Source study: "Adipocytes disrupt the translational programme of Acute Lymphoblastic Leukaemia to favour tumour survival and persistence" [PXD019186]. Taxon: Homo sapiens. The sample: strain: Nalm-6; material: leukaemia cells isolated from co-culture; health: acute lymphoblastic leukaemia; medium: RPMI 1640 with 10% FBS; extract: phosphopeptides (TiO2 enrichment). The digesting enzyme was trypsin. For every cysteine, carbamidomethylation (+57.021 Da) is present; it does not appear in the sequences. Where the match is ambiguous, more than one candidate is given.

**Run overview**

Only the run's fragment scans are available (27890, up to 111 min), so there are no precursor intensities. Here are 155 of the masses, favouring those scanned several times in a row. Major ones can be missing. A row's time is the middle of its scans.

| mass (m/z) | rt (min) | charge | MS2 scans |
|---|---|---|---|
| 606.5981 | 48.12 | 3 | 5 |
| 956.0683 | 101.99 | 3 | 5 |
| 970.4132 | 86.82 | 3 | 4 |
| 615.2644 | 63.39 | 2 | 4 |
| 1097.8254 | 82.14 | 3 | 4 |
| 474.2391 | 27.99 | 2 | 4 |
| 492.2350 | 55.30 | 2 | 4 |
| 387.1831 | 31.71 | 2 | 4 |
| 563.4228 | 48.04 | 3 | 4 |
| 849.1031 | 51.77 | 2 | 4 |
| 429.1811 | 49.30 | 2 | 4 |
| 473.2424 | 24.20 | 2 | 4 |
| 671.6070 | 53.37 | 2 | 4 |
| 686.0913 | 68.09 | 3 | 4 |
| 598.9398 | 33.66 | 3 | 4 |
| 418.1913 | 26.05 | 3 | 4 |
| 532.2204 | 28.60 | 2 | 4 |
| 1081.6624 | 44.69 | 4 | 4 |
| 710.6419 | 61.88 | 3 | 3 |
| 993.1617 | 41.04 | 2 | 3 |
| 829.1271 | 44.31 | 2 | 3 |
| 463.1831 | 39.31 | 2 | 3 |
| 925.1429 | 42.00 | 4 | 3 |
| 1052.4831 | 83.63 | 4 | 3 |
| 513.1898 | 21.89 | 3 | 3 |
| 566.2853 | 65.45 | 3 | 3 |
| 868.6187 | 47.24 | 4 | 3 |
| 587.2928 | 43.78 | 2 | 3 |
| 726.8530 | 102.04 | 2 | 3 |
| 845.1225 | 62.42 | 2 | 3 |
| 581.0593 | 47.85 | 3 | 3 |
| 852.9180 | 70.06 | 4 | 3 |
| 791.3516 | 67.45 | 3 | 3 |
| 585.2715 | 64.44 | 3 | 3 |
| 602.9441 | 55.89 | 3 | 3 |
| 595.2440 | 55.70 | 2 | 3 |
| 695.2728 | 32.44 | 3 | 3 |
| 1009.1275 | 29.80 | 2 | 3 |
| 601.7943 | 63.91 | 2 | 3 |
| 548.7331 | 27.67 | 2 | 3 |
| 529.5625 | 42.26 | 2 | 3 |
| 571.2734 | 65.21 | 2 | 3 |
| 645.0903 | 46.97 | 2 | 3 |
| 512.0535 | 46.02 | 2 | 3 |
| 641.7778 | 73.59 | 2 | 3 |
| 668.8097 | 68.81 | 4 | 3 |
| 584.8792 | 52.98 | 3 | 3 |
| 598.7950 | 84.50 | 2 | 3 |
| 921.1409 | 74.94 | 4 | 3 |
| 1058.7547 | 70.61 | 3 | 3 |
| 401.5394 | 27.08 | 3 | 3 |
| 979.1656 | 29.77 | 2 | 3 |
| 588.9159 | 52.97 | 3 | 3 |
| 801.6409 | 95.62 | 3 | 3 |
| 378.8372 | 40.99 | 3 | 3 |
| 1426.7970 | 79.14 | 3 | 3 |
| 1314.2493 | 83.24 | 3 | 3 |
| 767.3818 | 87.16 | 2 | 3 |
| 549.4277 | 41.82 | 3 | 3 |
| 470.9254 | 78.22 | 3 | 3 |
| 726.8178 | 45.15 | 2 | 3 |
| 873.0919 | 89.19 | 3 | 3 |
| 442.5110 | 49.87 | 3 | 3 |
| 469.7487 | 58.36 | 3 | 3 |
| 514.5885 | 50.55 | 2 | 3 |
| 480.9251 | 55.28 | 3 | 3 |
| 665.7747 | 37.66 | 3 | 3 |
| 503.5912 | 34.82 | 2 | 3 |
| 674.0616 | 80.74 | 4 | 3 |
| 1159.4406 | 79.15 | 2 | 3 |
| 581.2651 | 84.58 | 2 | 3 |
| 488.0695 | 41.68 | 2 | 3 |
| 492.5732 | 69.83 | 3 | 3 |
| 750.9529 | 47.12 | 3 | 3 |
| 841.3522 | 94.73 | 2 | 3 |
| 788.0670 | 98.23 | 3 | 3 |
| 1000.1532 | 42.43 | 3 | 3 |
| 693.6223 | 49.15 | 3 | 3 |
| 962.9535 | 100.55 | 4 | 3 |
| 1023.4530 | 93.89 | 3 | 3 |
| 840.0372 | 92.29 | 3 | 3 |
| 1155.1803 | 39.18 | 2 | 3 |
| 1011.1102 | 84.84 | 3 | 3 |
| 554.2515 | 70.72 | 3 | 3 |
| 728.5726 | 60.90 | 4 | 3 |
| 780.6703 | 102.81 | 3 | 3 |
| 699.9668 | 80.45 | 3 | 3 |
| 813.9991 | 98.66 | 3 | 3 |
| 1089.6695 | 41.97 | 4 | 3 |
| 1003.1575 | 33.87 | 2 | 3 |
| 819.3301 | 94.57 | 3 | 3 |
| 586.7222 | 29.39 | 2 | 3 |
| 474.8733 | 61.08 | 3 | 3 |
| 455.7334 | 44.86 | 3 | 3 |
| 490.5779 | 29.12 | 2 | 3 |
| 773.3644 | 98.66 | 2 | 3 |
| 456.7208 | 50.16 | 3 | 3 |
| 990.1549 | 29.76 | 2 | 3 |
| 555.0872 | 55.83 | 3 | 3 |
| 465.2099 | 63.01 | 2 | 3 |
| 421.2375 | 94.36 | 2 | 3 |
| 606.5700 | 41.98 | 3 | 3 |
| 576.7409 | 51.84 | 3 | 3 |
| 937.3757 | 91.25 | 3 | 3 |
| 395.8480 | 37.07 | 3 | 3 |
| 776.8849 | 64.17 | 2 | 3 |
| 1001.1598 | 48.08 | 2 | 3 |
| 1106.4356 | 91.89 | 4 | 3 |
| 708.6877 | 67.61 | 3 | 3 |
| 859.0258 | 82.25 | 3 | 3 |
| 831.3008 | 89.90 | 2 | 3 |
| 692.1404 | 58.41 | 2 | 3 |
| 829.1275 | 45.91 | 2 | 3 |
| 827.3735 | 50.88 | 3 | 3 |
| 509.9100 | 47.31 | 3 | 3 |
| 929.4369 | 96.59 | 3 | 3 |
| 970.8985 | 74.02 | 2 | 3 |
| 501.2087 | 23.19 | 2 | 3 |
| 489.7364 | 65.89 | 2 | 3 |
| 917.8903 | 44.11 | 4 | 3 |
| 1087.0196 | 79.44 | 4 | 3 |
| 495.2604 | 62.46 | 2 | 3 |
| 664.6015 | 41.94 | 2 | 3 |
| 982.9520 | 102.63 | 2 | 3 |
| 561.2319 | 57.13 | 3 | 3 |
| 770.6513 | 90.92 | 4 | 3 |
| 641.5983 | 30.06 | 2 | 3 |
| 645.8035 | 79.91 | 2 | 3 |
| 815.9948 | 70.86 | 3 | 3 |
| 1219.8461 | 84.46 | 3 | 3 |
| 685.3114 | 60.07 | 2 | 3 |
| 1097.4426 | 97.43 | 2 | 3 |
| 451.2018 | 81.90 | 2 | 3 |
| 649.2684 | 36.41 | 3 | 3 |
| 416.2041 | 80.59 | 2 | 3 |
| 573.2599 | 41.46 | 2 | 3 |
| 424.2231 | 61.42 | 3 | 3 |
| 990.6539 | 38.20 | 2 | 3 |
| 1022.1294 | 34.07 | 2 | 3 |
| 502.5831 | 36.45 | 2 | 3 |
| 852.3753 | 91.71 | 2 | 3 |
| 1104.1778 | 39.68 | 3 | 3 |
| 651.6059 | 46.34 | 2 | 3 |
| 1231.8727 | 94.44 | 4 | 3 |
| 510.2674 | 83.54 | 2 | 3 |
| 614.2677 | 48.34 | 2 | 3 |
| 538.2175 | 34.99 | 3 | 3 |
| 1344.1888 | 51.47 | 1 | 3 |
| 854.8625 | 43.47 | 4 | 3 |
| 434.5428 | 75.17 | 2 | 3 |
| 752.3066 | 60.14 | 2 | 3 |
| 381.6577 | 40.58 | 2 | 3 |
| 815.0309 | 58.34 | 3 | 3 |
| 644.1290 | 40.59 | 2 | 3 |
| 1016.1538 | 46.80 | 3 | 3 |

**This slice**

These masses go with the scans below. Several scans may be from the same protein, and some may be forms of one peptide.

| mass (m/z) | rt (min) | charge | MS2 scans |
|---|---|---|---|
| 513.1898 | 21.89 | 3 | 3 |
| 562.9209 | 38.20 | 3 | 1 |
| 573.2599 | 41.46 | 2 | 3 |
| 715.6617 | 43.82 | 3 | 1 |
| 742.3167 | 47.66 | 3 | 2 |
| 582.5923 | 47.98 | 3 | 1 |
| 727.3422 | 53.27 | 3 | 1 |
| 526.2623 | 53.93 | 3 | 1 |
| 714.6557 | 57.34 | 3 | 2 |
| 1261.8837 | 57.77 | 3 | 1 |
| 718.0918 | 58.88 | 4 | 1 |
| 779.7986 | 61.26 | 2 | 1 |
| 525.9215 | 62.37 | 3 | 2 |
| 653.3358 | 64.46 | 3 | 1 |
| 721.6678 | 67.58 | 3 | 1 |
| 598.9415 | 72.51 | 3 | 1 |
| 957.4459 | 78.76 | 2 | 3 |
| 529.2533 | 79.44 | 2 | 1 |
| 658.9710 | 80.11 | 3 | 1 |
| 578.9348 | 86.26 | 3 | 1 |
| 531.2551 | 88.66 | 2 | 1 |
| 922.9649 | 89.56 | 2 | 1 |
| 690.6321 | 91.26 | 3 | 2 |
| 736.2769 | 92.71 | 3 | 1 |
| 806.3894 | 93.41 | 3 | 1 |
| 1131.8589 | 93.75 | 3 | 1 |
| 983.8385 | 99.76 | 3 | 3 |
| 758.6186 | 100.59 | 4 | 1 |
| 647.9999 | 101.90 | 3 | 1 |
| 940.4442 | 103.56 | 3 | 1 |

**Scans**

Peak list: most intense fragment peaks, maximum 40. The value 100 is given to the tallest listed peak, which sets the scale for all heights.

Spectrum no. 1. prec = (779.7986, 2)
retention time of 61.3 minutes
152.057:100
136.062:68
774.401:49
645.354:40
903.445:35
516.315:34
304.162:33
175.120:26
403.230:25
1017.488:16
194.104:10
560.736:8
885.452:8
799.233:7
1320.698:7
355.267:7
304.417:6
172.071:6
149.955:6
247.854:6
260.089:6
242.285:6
Interpreted peaks:
ion	m/z
y1	175.120
y2	304.162
y3	403.230
y4	516.315
y5	645.354
y6	774.401
y7	903.445
y8	1017.488
b3	260.089
Best candidate: SGDS(+79.97)DNEEELVER (confidence 95%); else S(+79.97)GDSDNEEELVER (confidence 5%)

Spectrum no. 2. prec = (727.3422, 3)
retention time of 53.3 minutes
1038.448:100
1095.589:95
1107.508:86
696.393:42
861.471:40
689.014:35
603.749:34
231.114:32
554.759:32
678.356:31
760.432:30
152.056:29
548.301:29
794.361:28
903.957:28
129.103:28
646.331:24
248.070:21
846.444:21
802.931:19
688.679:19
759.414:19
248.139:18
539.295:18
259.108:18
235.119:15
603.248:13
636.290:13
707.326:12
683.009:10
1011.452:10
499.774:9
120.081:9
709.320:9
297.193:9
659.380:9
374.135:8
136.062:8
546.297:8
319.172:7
Interpreted peaks:
ion	m/z
y3	319.172
y5	546.297
y6	659.380
y7	760.432
y8	861.471
y9²⁺	499.774
y10	1095.589
y10²⁺	548.301
y13²⁺	696.393
y10-H2O²⁺	539.295
y15-H3PO4²⁺	759.414
y16-H3PO4²⁺	802.931
y17-H3PO4²⁺	846.444
y18-H3PO4²⁺	903.957
b2-NH3	259.108
b3-NH3	374.135
a2	248.139
int PH	235.119
int PAK	297.193
int PHTTLQ	678.356
immonium F	120.081
Best candidate: QFDSSGS(+79.97)PAKPHTTLQVSGR (confidence 95%)

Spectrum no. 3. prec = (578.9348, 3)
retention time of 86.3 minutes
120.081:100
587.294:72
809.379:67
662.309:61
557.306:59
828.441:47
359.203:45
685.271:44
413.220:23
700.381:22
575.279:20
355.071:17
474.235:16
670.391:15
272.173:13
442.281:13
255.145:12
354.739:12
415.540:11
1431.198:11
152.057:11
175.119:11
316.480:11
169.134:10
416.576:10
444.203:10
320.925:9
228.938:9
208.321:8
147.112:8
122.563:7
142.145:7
Interpreted peaks:
ion	m/z
y1	175.119
y2	272.173
y3	359.203
y4	474.235
y5	575.279
y6	662.309
y7	809.379
b5	685.271
y2-NH3	255.145
b5-H3PO4	587.294
b6-H3PO4	700.381
b7-H3PO4	828.441
immonium F	120.081
Best candidate: S(+79.97)RVFDLQFSTDSPR (confidence 99%)

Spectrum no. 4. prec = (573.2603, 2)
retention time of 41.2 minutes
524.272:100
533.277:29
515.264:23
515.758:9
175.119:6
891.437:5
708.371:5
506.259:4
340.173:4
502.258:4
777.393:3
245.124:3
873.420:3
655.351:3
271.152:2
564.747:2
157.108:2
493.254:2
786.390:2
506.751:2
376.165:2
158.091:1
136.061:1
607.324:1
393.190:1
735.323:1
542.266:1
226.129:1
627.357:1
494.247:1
Interpreted peaks:
ion	m/z
y1	175.119
y3	393.190
y5	607.324
y6	708.371
b2	271.152
y1-H2O	157.108
y1-NH3	158.091
y2-NH3	245.124
y3-NH3	376.165
y7-H3PO4	777.393
y8-H3PO4	891.437
b3-H3PO4	340.173
b5-H3PO4	542.266
b6-H3PO4	655.351
b6-H2O	735.323
b7-H3PO4	786.390
b8-H3PO4	873.420
precursor-H3PO4²⁺	524.272
precursor-NH3²⁺	564.747
Best candidate: RNS(+79.97)TTIMSR (confidence 98%)

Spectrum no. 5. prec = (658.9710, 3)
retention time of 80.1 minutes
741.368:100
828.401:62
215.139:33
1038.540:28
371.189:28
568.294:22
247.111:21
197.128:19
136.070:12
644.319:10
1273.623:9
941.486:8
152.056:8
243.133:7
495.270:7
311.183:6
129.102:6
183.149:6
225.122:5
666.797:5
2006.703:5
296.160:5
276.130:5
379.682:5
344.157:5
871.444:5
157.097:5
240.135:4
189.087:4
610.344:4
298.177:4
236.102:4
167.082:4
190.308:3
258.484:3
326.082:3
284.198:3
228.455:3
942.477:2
Interpreted peaks:
ion	m/z
y2	247.111
y6	644.319
y7	741.368
y8	828.401
y9	941.486
y10	1038.540
y11²⁺	568.294
b2	243.133
b4	371.189
b2-H2O	225.122
b3-H2O	296.160
a2	215.139
int TS	189.087
int PLS	298.177
int PGR	311.183
int AGNT	344.157
int PGRPS	495.270
Best candidate: ELAGNTSS(+79.97)PPLSPGRPSPM (confidence 65%); else ELAGNTS(+79.97)SPPLSPGRPSPM (confidence 25%); else ELAGNT(+79.97)SSPPLSPGRPSPM (confidence 10%)

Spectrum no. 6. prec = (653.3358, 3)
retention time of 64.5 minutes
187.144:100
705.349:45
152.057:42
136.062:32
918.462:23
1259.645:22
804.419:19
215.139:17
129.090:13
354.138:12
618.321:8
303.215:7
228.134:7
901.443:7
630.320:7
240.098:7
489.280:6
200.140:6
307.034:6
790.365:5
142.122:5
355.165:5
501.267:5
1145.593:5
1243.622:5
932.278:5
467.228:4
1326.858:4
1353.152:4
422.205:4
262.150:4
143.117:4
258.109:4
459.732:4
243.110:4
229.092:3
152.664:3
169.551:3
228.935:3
Interpreted peaks:
ion	m/z
y2	303.215
y4	489.280
y5	618.321
y6	705.349
y7	804.419
y8	918.462
y8²⁺	459.732
y10	1145.593
y11	1259.645
y11²⁺	630.320
b2	215.139
y8-NH3	901.443
a2	187.144
int NI-CO	200.140
int NI	228.134
int NN	229.092
int EQ-H2O	240.098
int QN	243.110
int EQ	258.109
Best candidate: TIEQNINNLNVSEADRK (confidence 99%)

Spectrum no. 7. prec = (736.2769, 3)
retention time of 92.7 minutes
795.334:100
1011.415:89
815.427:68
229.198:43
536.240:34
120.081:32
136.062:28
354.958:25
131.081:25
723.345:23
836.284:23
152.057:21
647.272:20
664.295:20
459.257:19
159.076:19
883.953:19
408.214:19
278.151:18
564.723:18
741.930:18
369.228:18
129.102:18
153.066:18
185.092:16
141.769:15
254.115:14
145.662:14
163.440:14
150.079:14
Interpreted peaks:
ion	m/z
y2	278.151
y4	536.240
y5	664.295
y6	795.334
y8	1011.415
b2	159.076
y1-H2O	129.102
y5-NH3	647.272
a2	131.081
Best candidate: SATLS(+79.97)STES(+79.97)TASEMQEEMK (confidence 15%); else SATLS(+79.97)S(+79.97)TESTASEMQEEMK (confidence 10%); else SAT(+79.97)LSSTES(+79.97)TASEMQEEMK (confidence 10%); else SATLSS(+79.97)TES(+79.97)TASEMQEEMK (confidence 5%)

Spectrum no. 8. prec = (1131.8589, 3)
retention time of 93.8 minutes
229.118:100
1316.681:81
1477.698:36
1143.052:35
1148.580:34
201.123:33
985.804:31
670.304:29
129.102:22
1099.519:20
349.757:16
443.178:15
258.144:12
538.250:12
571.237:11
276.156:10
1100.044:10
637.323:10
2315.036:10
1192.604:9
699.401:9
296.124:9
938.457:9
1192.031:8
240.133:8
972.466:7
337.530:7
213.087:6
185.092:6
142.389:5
Interpreted peaks:
ion	m/z
y2	276.156
y4	538.250
y5	637.323
y8	938.457
y10	1148.580
y12	1316.681
y18²⁺	972.466
y22²⁺	1192.031
b2	229.118
y1-H2O	129.102
y2-H2O	258.144
y21-H3PO4²⁺	1099.519
y22-H3PO4²⁺	1143.052
y23-H3PO4²⁺	1192.604
y28-H3PO4²⁺	1477.698
a2	201.123
int PS	185.092
int PSEE	443.178
int PSEEQ	571.237
int PSEEQV	670.304
Best candidate: VELPSEEQVSGS(+79.97)QGPSEEKPAPLATEVFDEK (confidence 45%); else VELPSEEQVSGSQGPS(+79.97)EEKPAPLATEVFDEK (confidence 25%); else VELPSEEQVS(+79.97)GSQGPSEEKPAPLATEVFDEK (confidence 15%)

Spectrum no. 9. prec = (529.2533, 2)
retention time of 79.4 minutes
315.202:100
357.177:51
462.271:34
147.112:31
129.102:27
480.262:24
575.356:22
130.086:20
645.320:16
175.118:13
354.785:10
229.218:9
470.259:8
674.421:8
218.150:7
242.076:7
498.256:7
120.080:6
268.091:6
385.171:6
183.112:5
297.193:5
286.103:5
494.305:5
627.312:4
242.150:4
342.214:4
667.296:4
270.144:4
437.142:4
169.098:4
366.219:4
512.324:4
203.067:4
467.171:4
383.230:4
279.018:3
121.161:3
Interpreted peaks:
ion	m/z
y1	147.112
y2	218.150
y3	315.202
y4	462.271
y5	575.356
y6	674.421
b2	203.067
y1-H2O	129.102
y1-NH3	130.086
y3-H2O	297.193
b3-H3PO4	286.103
b4-H3PO4	385.171
b5-H3PO4	498.256
b6-H3PO4	645.320
precursor-H3PO4²⁺	480.262
int PA	169.098
immonium F	120.080
Best candidate: SDT(+79.97)VLFPAK (confidence 85%); else S(+79.97)DTVLFPAK (confidence 15%)

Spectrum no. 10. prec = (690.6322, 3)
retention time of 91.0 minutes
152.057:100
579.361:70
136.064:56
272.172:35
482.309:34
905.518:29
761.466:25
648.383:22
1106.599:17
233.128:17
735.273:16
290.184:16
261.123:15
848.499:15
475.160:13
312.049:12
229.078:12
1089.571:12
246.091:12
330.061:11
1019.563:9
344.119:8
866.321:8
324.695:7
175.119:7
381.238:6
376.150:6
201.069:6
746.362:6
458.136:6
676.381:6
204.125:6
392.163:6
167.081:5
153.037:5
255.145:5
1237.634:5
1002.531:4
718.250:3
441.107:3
Interpreted peaks:
ion	m/z
y1	175.119
y5	735.273
b6	866.321
y5-NH3	718.250
Best candidate: KFESMY(+79.97)VEKLY(+79.97)GPYR (confidence 45%); else KFESMY(+79.97)VEKLYGPY(+79.97)R (confidence 5%); else KFES(+79.97)MYVEKLY(+79.97)GPYR (confidence 5%)

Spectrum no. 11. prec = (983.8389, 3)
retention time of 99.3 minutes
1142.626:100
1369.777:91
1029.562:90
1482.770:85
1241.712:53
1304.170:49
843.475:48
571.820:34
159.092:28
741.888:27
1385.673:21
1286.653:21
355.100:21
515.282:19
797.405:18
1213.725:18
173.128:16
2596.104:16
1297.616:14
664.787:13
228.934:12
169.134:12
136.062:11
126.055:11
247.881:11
Interpreted peaks:
ion	m/z
y12	1297.616
b7	843.475
b8	1029.562
b8²⁺	515.282
b9	1142.626
b9²⁺	571.820
b10	1241.712
b11	1369.777
y13-H3PO4	1286.653
y15-H3PO4	1482.770
y15-H3PO4²⁺	741.888
immonium W	159.092
Best candidate: LIRPEYAWIVQPVSGAVYDRPGAS(+79.97)PK (confidence 80%); else LIRPEYAWIVQPVS(+79.97)GAVYDRPGASPK (confidence 5%)

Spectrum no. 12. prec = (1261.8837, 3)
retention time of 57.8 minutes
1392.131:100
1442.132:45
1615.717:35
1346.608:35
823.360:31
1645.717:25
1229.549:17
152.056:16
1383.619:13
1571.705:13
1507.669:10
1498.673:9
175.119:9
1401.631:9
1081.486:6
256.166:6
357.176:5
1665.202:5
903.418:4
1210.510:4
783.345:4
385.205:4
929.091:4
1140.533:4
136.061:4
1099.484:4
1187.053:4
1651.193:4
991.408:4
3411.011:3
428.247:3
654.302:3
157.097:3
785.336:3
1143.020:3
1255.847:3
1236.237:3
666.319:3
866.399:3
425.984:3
Interpreted peaks:
ion	m/z
y1	175.119
y5	666.319
y7	866.399
y9	1081.486
y11	1346.608
y14	1645.717
y14²⁺	823.360
y26²⁺	1401.631
b2	157.097
b3	256.166
b4	385.205
y20-NH3²⁺	1099.484
y21-NH3²⁺	1143.020
y23-H2O²⁺	1229.549
y28-H3PO4²⁺	1507.669
y30-H3PO4²⁺	1615.717
b7-H2O	654.302
b8-H2O	783.345
b24-H2O²⁺	1210.510
int GVEA	357.176
Best candidate: VGVEASEET(+79.97)PQTSSSSARPGTPSDHQSQEASQFER (confidence 40%); else VGVEASEETPQTSSSSARPGT(+79.97)PSDHQSQEASQFER (confidence 20%); else VGVEASEETPQTSS(+79.97)SSARPGTPSDHQSQEASQFER (confidence 10%); else VGVEASEETPQTS(+79.97)SSSARPGTPSDHQSQEASQFER (confidence 5%)

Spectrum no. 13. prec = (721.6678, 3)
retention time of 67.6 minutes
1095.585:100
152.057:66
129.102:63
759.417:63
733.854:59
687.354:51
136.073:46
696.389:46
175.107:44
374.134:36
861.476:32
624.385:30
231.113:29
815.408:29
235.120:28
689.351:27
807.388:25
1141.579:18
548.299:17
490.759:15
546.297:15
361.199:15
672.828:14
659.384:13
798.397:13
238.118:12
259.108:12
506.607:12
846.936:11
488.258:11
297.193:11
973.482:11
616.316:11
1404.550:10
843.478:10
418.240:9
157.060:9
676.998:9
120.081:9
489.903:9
Relative to scan 2, the neutral mass is about 17.02 Da lighter. Recurring here: scan 2's y5, y6, y8, y10, y10²⁺ and y13²⁺.
Interpreted peaks:
ion	m/z
y4	418.240
y5	546.297
y6	659.384
y8	861.476
y10	1095.585
y10²⁺	548.299
y13²⁺	696.389
b2	259.108
b3	374.134
y15-H3PO4²⁺	759.417
a2	231.113
int PAK	297.193
immonium F	120.081
Best candidate: (-17.03)-QFDSSGS(+79.97)PAKPHTTLQVSGR (confidence 85%)

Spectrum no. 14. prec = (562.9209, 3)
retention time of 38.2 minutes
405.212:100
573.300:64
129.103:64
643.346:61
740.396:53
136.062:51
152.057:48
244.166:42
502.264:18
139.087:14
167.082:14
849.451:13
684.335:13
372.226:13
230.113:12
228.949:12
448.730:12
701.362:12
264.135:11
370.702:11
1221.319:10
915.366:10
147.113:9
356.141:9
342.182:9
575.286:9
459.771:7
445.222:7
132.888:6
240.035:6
Interpreted peaks:
ion	m/z
y1	147.113
y2	244.166
y5	502.264
y6	573.300
y7	701.362
b7	915.366
y1-H2O	129.103
y7-NH3	684.335
y7-H2O²⁺	342.182
b5-H3PO4	575.286
Best candidate: KTES(+79.97)FQNAQAGSNPK (confidence 70%); else KT(+79.97)ESFQNAQAGSNPK (confidence 30%)

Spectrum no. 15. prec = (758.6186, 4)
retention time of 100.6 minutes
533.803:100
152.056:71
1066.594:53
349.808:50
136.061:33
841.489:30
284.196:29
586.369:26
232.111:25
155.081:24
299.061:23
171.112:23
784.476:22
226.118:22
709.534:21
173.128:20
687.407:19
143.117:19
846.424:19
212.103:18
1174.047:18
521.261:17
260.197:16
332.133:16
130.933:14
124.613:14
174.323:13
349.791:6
Interpreted peaks:
ion	m/z
y5	586.369
y6	687.407
y7	784.476
y8	841.489
y11	1066.594
y11²⁺	533.803
b2	171.112
b3	284.196
a2	143.117
int PG	155.081
int PGA	226.118
Best candidate: GLLASDLNTDGDMRVT(+79.97)PEPGAGPTQGLLR (confidence 45%); else GLLAS(+79.97)DLNTDGDMRVTPEPGAGPTQGLLR (confidence 30%); else GLLASDLNT(+79.97)DGDMRVTPEPGAGPTQGLLR (confidence 15%)

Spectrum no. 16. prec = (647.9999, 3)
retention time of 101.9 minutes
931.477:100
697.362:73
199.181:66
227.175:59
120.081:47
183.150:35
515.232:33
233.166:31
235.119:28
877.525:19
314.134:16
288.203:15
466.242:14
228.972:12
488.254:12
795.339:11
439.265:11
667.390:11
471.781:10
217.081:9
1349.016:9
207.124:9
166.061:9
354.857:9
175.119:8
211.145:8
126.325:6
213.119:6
Interpreted peaks:
ion	m/z
y1	175.119
y2	288.203
y6	795.339
y8²⁺	515.232
b2	227.175
y6-H3PO4	697.362
y8-H3PO4	931.477
y8-H3PO4²⁺	466.242
a2	199.181
int PI-CO	183.150
int PH-CO	207.124
int PI	211.145
int SE	217.081
int PH	235.119
int SEP	314.134
immonium F	120.081
Best candidate: LLFISEPIPHPS(+79.97)NELR (confidence 90%)

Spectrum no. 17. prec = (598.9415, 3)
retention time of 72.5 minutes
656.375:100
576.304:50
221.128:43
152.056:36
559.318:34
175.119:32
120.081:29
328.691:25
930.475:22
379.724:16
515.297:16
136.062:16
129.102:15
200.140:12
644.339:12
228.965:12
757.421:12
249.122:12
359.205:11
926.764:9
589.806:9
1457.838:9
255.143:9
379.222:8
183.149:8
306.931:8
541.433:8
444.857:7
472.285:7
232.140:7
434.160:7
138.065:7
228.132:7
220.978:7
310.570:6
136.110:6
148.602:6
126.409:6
Interpreted peaks:
ion	m/z
y1	175.119
y3	359.205
y4	472.285
y5	559.318
y6	656.375
y6²⁺	328.691
y7	757.421
y2-NH3	255.143
y4-NH3²⁺	228.132
Best candidate: T(+79.97)PSSPLQSCTPSLSPR (confidence 35%); else TPSS(+79.97)PLQSCTPSLSPR (confidence 30%); else TPSSPLQS(+79.97)CTPSLSPR (confidence 15%); else TPS(+79.97)SPLQSCTPSLSPR (confidence 10%)

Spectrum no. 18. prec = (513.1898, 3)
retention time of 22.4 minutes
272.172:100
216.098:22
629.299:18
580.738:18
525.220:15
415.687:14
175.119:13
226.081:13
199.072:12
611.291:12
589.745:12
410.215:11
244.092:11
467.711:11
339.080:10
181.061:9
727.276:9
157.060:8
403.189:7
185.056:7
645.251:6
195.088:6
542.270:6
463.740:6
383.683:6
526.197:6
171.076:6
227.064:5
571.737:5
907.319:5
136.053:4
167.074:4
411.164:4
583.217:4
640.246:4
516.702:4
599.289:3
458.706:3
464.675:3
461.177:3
Interpreted peaks:
ion	m/z
y1	175.119
y2	272.172
y4	526.197
y5	640.246
y6	727.276
y8²⁺	461.177
y10²⁺	583.217
b2	244.092
y5-H3PO4	542.270
y6-H3PO4	629.299
y7-H3PO4²⁺	383.683
y9-H2O²⁺	516.702
b2-H2O	226.081
b2-NH3	227.064
a2	216.098
int GH	195.088
int EGHS	411.164
Best candidate: NEEDEGHSNSS(+79.97)PR (confidence 90%); else NEEDEGHSNS(+79.97)SPR (confidence 5%)

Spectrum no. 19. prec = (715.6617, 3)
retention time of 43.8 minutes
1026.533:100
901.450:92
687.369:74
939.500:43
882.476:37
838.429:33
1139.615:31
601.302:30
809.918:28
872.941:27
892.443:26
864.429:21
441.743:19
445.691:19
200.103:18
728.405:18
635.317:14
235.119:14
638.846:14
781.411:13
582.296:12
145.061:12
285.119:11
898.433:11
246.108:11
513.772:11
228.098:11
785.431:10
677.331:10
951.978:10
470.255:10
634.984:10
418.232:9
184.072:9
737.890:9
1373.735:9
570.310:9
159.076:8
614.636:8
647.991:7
Interpreted peaks:
ion	m/z
y4	418.232
y7	728.405
y8	785.431
y9	882.476
y9²⁺	441.743
y10	939.500
y10²⁺	470.255
y11	1026.533
y11²⁺	513.772
y12	1139.615
y12²⁺	570.310
y13²⁺	638.846
y14	1373.735
y14²⁺	687.369
y15²⁺	737.890
y16²⁺	781.411
y17²⁺	809.918
y18²⁺	838.429
b2	145.061
b3	246.108
y19-H3PO4²⁺	872.941
y20-H3PO4²⁺	901.450
y21-H3PO4²⁺	951.978
b3-H2O	228.098
b4-H2O	285.119
int GT	159.076
int PH	235.119
int PGRPSS	582.296
Best candidate: SGTGS(+79.97)GGSTPHISGPGPGRPSSK (confidence 99%)

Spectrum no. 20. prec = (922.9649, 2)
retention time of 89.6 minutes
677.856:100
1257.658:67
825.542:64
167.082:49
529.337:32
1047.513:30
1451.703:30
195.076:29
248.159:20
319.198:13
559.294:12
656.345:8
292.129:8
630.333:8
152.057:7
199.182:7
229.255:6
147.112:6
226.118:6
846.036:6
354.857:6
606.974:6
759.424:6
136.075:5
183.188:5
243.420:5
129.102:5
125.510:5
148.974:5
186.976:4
Interpreted peaks:
ion	m/z
y1	147.112
y2	248.159
y3	319.198
y5	529.337
y7	759.424
y9	1047.513
y11	1257.658
y12²⁺	677.856
y1-H2O	129.102
a2	199.182
Best candidate: LIPS(+79.97)PPICQTEPLATK (confidence 99%)

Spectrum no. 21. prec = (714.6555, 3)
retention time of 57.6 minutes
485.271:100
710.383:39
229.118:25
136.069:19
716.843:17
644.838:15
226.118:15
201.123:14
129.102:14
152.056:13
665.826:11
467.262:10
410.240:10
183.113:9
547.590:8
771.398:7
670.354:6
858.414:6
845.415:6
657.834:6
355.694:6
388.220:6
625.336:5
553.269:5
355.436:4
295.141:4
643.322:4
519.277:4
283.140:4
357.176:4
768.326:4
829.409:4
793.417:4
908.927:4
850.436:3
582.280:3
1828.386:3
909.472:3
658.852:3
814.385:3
Interpreted peaks:
ion	m/z
y4	388.220
y5	485.271
y7	710.383
y7²⁺	355.694
y11²⁺	582.280
b2	229.118
y1-H2O	129.102
y5-H2O	467.262
y8-H3PO4	793.417
y14-H3PO4²⁺	716.843
y16-H3PO4²⁺	829.409
a2	201.123
int PQ	226.118
int GPQ	283.140
Best candidate: LDTGPQS(+79.97)LSGKST(+79.97)PQPPSGK (confidence 40%); else LDTGPQSLS(+79.97)GKST(+79.97)PQPPSGK (confidence 20%); else LDTGPQS(+79.97)LSGKS(+79.97)TPQPPSGK (confidence 15%); else LDTGPQSLS(+79.97)GKS(+79.97)TPQPPSGK (confidence 10%)

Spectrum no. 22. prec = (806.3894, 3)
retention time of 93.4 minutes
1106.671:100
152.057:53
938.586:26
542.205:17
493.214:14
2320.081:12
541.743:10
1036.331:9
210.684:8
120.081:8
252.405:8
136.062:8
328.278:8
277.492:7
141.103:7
Interpreted peaks:
ion	m/z
y10	938.586
y12	1106.671
b10²⁺	542.205
b10-H3PO4²⁺	493.214
b11-H3PO4²⁺	541.743
immonium F	120.081
Best candidate: FGGEPHHS(+79.97)PGPMPAGAALLALGPR (confidence 60%)

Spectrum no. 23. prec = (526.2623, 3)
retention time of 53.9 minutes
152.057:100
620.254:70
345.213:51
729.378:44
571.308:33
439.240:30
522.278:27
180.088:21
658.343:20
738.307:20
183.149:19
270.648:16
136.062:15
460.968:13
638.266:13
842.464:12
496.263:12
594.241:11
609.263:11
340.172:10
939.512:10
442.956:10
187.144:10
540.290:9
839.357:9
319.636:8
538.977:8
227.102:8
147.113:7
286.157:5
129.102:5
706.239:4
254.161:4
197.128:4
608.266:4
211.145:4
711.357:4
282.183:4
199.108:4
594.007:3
Interpreted peaks:
ion	m/z
y1	147.113
y3	345.213
y5	571.308
y5²⁺	286.157
y6	658.343
y7	729.378
y8	842.464
y9	939.512
b5	638.266
b5²⁺	319.636
y1-H2O	129.102
b3-H3PO4	340.172
b4-H3PO4	439.240
b5-H3PO4	540.290
b5-H2O	620.254
b5-H3PO4²⁺	270.648
int PL-CO	183.149
int TP	199.108
int PL	211.145
int PE	227.102
int PLA	282.183
Best candidate: RNS(+79.97)VTPLASPEPTK (confidence 99%)

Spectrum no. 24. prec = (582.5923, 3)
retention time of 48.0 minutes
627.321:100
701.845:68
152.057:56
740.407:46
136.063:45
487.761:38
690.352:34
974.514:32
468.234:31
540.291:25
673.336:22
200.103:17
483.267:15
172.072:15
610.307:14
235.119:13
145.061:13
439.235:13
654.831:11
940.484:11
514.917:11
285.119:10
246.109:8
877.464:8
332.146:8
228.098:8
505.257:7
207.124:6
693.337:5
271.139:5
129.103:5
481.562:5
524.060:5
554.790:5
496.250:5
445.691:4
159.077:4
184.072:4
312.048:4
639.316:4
Compared with scan 19, the neutral mass is about 399.21 Da lighter. Shared peaks include scan 19's b2 and b3. Shifted by that mass, divided by the ion's charge: scan 19's y9 to 483.267 (y5 here), y10 to 540.291 (y6 here), y11 to 627.321 (y7 here), y12 to 740.407 (y8 here), y13²⁺ to 439.235 (y9²⁺ here).
Interpreted peaks:
ion	m/z
y5	483.267
y6	540.291
y7	627.321
y8	740.407
y9	877.464
y9²⁺	439.235
y10	974.514
y10²⁺	487.761
y13²⁺	610.307
b2	145.061
b3	246.109
y15-H3PO4²⁺	673.336
y16-H3PO4²⁺	701.845
b3-H2O	228.098
b4-H2O	285.119
int GT	159.077
int PH-CO	207.124
int PH	235.119
Best candidate: SGTGS(+79.97)GGSTPHISGPGPGR (confidence 85%); else SGTGSGGS(+79.97)TPHISGPGPGR (confidence 10%)

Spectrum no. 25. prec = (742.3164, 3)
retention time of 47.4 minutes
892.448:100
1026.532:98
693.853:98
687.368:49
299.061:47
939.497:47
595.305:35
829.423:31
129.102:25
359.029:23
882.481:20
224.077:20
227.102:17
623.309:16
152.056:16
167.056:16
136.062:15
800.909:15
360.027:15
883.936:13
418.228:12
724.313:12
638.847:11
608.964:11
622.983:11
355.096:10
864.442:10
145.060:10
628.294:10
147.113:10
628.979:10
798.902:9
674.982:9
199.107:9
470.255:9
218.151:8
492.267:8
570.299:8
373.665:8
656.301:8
Interpreted peaks:
ion	m/z
y1	147.113
y4	418.228
y9	882.481
y10	939.497
y10²⁺	470.255
y11	1026.532
y13²⁺	638.847
y14²⁺	687.368
b2	145.060
y1-H2O	129.102
y17-H3PO4²⁺	800.909
y18-H3PO4²⁺	829.423
Best candidate: SGTGS(+79.97)GGST(+79.97)PHISGPGPGRPSSK (confidence 20%); else SGT(+79.97)GSGGST(+79.97)PHISGPGPGRPSSK (confidence 20%); else SGTGS(+79.97)GGS(+79.97)TPHISGPGPGRPSSK (confidence 15%); else SGT(+79.97)GSGGS(+79.97)TPHISGPGPGRPSSK (confidence 15%)

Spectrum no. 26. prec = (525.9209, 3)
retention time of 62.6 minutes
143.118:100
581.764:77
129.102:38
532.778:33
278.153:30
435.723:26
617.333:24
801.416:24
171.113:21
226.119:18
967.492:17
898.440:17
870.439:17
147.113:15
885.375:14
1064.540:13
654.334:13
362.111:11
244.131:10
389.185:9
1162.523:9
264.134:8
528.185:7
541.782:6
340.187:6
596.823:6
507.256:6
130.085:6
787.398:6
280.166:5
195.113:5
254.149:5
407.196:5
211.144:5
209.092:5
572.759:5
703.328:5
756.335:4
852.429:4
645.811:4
Interpreted peaks:
ion	m/z
y1	147.113
y2	278.153
y3	407.196
y5	617.333
y7	801.416
y10	1162.523
y10²⁺	581.764
y11²⁺	645.811
y12²⁺	703.328
b2	171.113
y1-H2O	129.102
y1-NH3	130.085
y3-H2O	389.185
y8-H3PO4	870.439
y8-H3PO4²⁺	435.723
y9-H3PO4	967.492
y10-H3PO4	1064.540
y10-H3PO4²⁺	532.778
y10-H2O²⁺	572.759
y11-H3PO4²⁺	596.823
y12-H3PO4²⁺	654.334
a2	143.118
int PP	195.113
int PI	211.144
int DK	244.131
int PIE	340.187
int PPS(+79.97)	362.111
Best candidate: AVDKPPS(+79.97)PSPIEMK (confidence 98%)

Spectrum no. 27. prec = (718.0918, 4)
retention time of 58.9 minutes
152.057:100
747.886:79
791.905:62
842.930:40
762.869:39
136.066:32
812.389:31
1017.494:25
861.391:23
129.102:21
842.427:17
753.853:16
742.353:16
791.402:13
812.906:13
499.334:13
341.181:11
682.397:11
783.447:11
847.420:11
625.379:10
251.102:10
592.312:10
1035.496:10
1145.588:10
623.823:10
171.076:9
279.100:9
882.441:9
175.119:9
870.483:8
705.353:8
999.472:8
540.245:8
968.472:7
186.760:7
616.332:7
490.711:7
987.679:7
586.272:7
Interpreted peaks:
ion	m/z
y4	499.334
y9	968.472
y16²⁺	861.391
b6	616.332
b9	847.420
b11	1035.496
y1-H2O	129.102
y6-H3PO4	625.379
y6-H2O	705.353
y7-H3PO4	682.397
y8-H3PO4	783.447
y9-H3PO4	870.483
y12-H3PO4	1145.588
y13-H3PO4²⁺	623.823
y15-H3PO4²⁺	762.869
y16-H3PO4²⁺	812.389
b11-H2O	1017.494
Best candidate: KVTGTEGSSSTLVDYTSTSSTGGS(+79.97)PVRK (confidence 90%)

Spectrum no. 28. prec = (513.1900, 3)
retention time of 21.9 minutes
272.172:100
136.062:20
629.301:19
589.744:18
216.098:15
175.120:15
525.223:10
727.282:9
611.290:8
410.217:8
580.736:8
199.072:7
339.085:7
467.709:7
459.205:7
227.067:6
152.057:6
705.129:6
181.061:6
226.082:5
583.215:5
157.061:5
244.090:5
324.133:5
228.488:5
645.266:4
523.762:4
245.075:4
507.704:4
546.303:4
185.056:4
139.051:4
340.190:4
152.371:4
Same precursor as scan 18. The peaks in common include that scan's b2, y1, y2, y6 and y10²⁺.
Interpreted peaks:
ion	m/z
y1	175.120
y2	272.172
y6	727.282
y10²⁺	583.215
b2	244.090
y6-H3PO4	629.301
b2-H2O	226.082
b2-NH3	227.067
a2	216.098
int ED	245.075
Best candidate: NEEDEGHSNSS(+79.97)PR (confidence 75%); else NEEDEGHSNS(+79.97)SPR (confidence 10%)

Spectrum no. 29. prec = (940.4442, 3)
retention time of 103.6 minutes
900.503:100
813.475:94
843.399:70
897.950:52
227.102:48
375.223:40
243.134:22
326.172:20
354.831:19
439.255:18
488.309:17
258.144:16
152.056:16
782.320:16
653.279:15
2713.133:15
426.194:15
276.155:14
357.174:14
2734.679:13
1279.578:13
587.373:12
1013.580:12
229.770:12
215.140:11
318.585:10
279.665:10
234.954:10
Interpreted peaks:
ion	m/z
y2	276.155
y3	375.223
y4	488.309
y5	587.373
y7	813.475
y8	900.503
y9	1013.580
b2	243.134
b3	357.174
y2-H2O	258.144
y16-H3PO4²⁺	897.950
b4-H2O	426.194
a2	215.140
int PE	227.102
int PDI	326.172
int PEVI	439.255
Best candidate: LENSVSAPEPDIS(+79.97)EEELSPEVIVEK (confidence 85%)

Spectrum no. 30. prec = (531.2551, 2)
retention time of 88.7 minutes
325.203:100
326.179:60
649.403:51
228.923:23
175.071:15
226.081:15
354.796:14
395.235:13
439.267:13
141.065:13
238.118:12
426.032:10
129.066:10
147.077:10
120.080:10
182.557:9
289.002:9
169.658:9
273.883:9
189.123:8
Interpreted peaks:
ion	m/z
y2	189.123
y3	326.179
y4	439.267
y6	649.403
y6²⁺	325.203
b2	175.071
y8-H3PO4²⁺	395.235
a2	147.077
Best candidate: SSS(+79.97)APLIHGL (confidence 90%)

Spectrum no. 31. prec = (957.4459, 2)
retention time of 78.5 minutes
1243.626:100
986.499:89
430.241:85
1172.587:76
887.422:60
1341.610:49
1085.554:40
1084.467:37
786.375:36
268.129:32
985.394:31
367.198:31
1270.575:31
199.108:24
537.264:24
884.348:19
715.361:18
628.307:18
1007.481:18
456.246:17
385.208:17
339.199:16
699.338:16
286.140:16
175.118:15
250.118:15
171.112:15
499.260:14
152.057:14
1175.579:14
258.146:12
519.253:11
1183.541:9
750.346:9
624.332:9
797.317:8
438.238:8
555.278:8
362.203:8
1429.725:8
Interpreted peaks:
ion	m/z
y1	175.118
y4	430.241
y7	797.317
y8	884.348
y9	985.394
y10	1084.467
y11	1183.541
y12	1270.575
y13	1341.610
b3	286.140
y5-H3PO4	499.260
y6-H3PO4	628.307
y7-H3PO4	699.338
y8-H3PO4	786.375
y9-H3PO4	887.422
y10-H3PO4	986.499
y11-H3PO4	1085.554
y12-H3PO4	1172.587
y13-H3PO4	1243.626
y15-H3PO4	1429.725
y15-H3PO4²⁺	715.361
b3-H2O	268.129
b6-H2O	555.278
a3	258.146
int VA	171.112
int TP	199.108
int PTSV	385.208
int PTSVA	456.246
Best candidate: STPTSVASVVTSAES(+79.97)PASR (confidence 98%)

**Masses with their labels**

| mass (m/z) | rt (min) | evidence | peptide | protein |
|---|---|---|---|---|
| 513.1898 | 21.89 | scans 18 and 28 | NEEDEGHSNSS(+79.97)PR (site uncertain) | HNRNPD |
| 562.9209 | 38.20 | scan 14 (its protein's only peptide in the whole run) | KTES(+79.97)FQNAQAGSNPK (site uncertain) | AKAP1 (rests on one peptide) |
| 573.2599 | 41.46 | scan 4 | RNS(+79.97)TTIMSR | PABIR2 |
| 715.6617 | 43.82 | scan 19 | SGTGS(+79.97)GGSTPHISGPGPGRPSSK | BCL11A |
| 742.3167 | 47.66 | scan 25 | SGTGS(+79.97)GGST(+79.97)PHISGPGPGRPSSK (only a guess) | BCL11A, if the peptide is right |
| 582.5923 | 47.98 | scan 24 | SGTGS(+79.97)GGSTPHISGPGPGR (site uncertain) | BCL11A |
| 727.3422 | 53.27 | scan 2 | QFDSSGS(+79.97)PAKPHTTLQVSGR | PALB2 |
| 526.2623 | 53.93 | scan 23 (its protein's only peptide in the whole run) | RNS(+79.97)VTPLASPEPTK | PFKFB3 (rests on one peptide) |
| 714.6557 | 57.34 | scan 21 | LDTGPQS(+79.97)LSGKST(+79.97)PQPPSGK (site uncertain) | GTF2F1 |
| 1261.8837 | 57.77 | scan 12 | VGVEASEET(+79.97)PQTSSSSARPGTPSDHQSQEASQFER (only a guess) | GIGYF2, if the peptide is right |
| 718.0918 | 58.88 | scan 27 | KVTGTEGSSSTLVDYTSTSSTGGS(+79.97)PVRK | RBBP6 |
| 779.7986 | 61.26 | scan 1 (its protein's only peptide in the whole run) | SGDS(+79.97)DNEEELVER (site uncertain) | RBM5 (rests on one peptide) |
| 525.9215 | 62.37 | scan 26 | AVDKPPS(+79.97)PSPIEMK | BCL11A |
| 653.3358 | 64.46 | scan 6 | TIEQNINNLNVSEADRK | NCAPH |
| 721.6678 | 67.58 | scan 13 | (-17.03)-QFDSSGS(+79.97)PAKPHTTLQVSGR | PALB2 |
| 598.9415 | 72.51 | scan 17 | T(+79.97)PSSPLQSCTPSLSPR (site uncertain) | ACD |
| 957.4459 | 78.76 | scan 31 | STPTSVASVVTSAES(+79.97)PASR | GATAD2A |
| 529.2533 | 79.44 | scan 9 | SDT(+79.97)VLFPAK (site uncertain) | DBF4 |
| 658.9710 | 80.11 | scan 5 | ELAGNTSS(+79.97)PPLSPGRPSPM (site uncertain) | BCL11A |
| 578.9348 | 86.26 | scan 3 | S(+79.97)RVFDLQFSTDSPR | NCAPH |
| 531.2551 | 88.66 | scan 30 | SSS(+79.97)APLIHGL | PABIR2 |
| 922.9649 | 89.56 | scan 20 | LIPS(+79.97)PPICQTEPLATK | TET2 |
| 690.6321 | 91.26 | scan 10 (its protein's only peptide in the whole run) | KFESMY(+79.97)VEKLY(+79.97)GPYR (only a guess) | ABCB4, if the peptide is right (rests on one peptide) |
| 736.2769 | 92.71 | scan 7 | SATLS(+79.97)STES(+79.97)TASEMQEEMK (only a guess) | AKAP12, if the peptide is right |
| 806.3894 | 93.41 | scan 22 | FGGEPHHS(+79.97)PGPMPAGAALLALGPR (uncertain) | ZNF296, if the peptide is right |
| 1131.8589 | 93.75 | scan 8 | VELPSEEQVSGS(+79.97)QGPSEEKPAPLATEVFDEK (site uncertain) | AKAP12 |
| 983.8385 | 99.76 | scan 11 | LIRPEYAWIVQPVSGAVYDRPGAS(+79.97)PK (site uncertain) | NUP160 |
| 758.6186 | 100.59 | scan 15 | GLLASDLNTDGDMRVT(+79.97)PEPGAGPTQGLLR (site uncertain) | GATAD2A |
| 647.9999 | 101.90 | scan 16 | LLFISEPIPHPS(+79.97)NELR | DBF4 |
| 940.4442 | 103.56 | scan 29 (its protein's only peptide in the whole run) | LENSVSAPEPDIS(+79.97)EEELSPEVIVEK | ZNF184 (rests on one peptide) |

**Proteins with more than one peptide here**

- Scans 3 and 6: 2 peptides of Condensin complex subunit 2 (NCAPH, Q15003). These scans cover residues 70-83 and 222-238 of its 741 residues.
- Scans 4 and 30: 2 peptides of PABIR family member 2 (PABIR2, Q7Z309). These scans cover residues 23-32 and 48-56 of its 247 residues.
- Scans 5, 19, 24 and 26: 4 peptides of BCL11 transcription factor A (BCL11A, Q9H165). These scans cover residues 80-93, 321-339 and 714-736 of its 835 residues. Scan 25 may belong here too.
- Scans 9 and 16: 2 peptides of Protein DBF4 homolog A (DBF4, Q9UBU7). These scans cover residues 409-424 and 508-516 of its 674 residues.
- Scans 15 and 31: 2 peptides of Transcriptional repressor p66-alpha (GATAD2A, Q86YP4). These scans cover residues 34-62 and 326-344 of its 633 residues.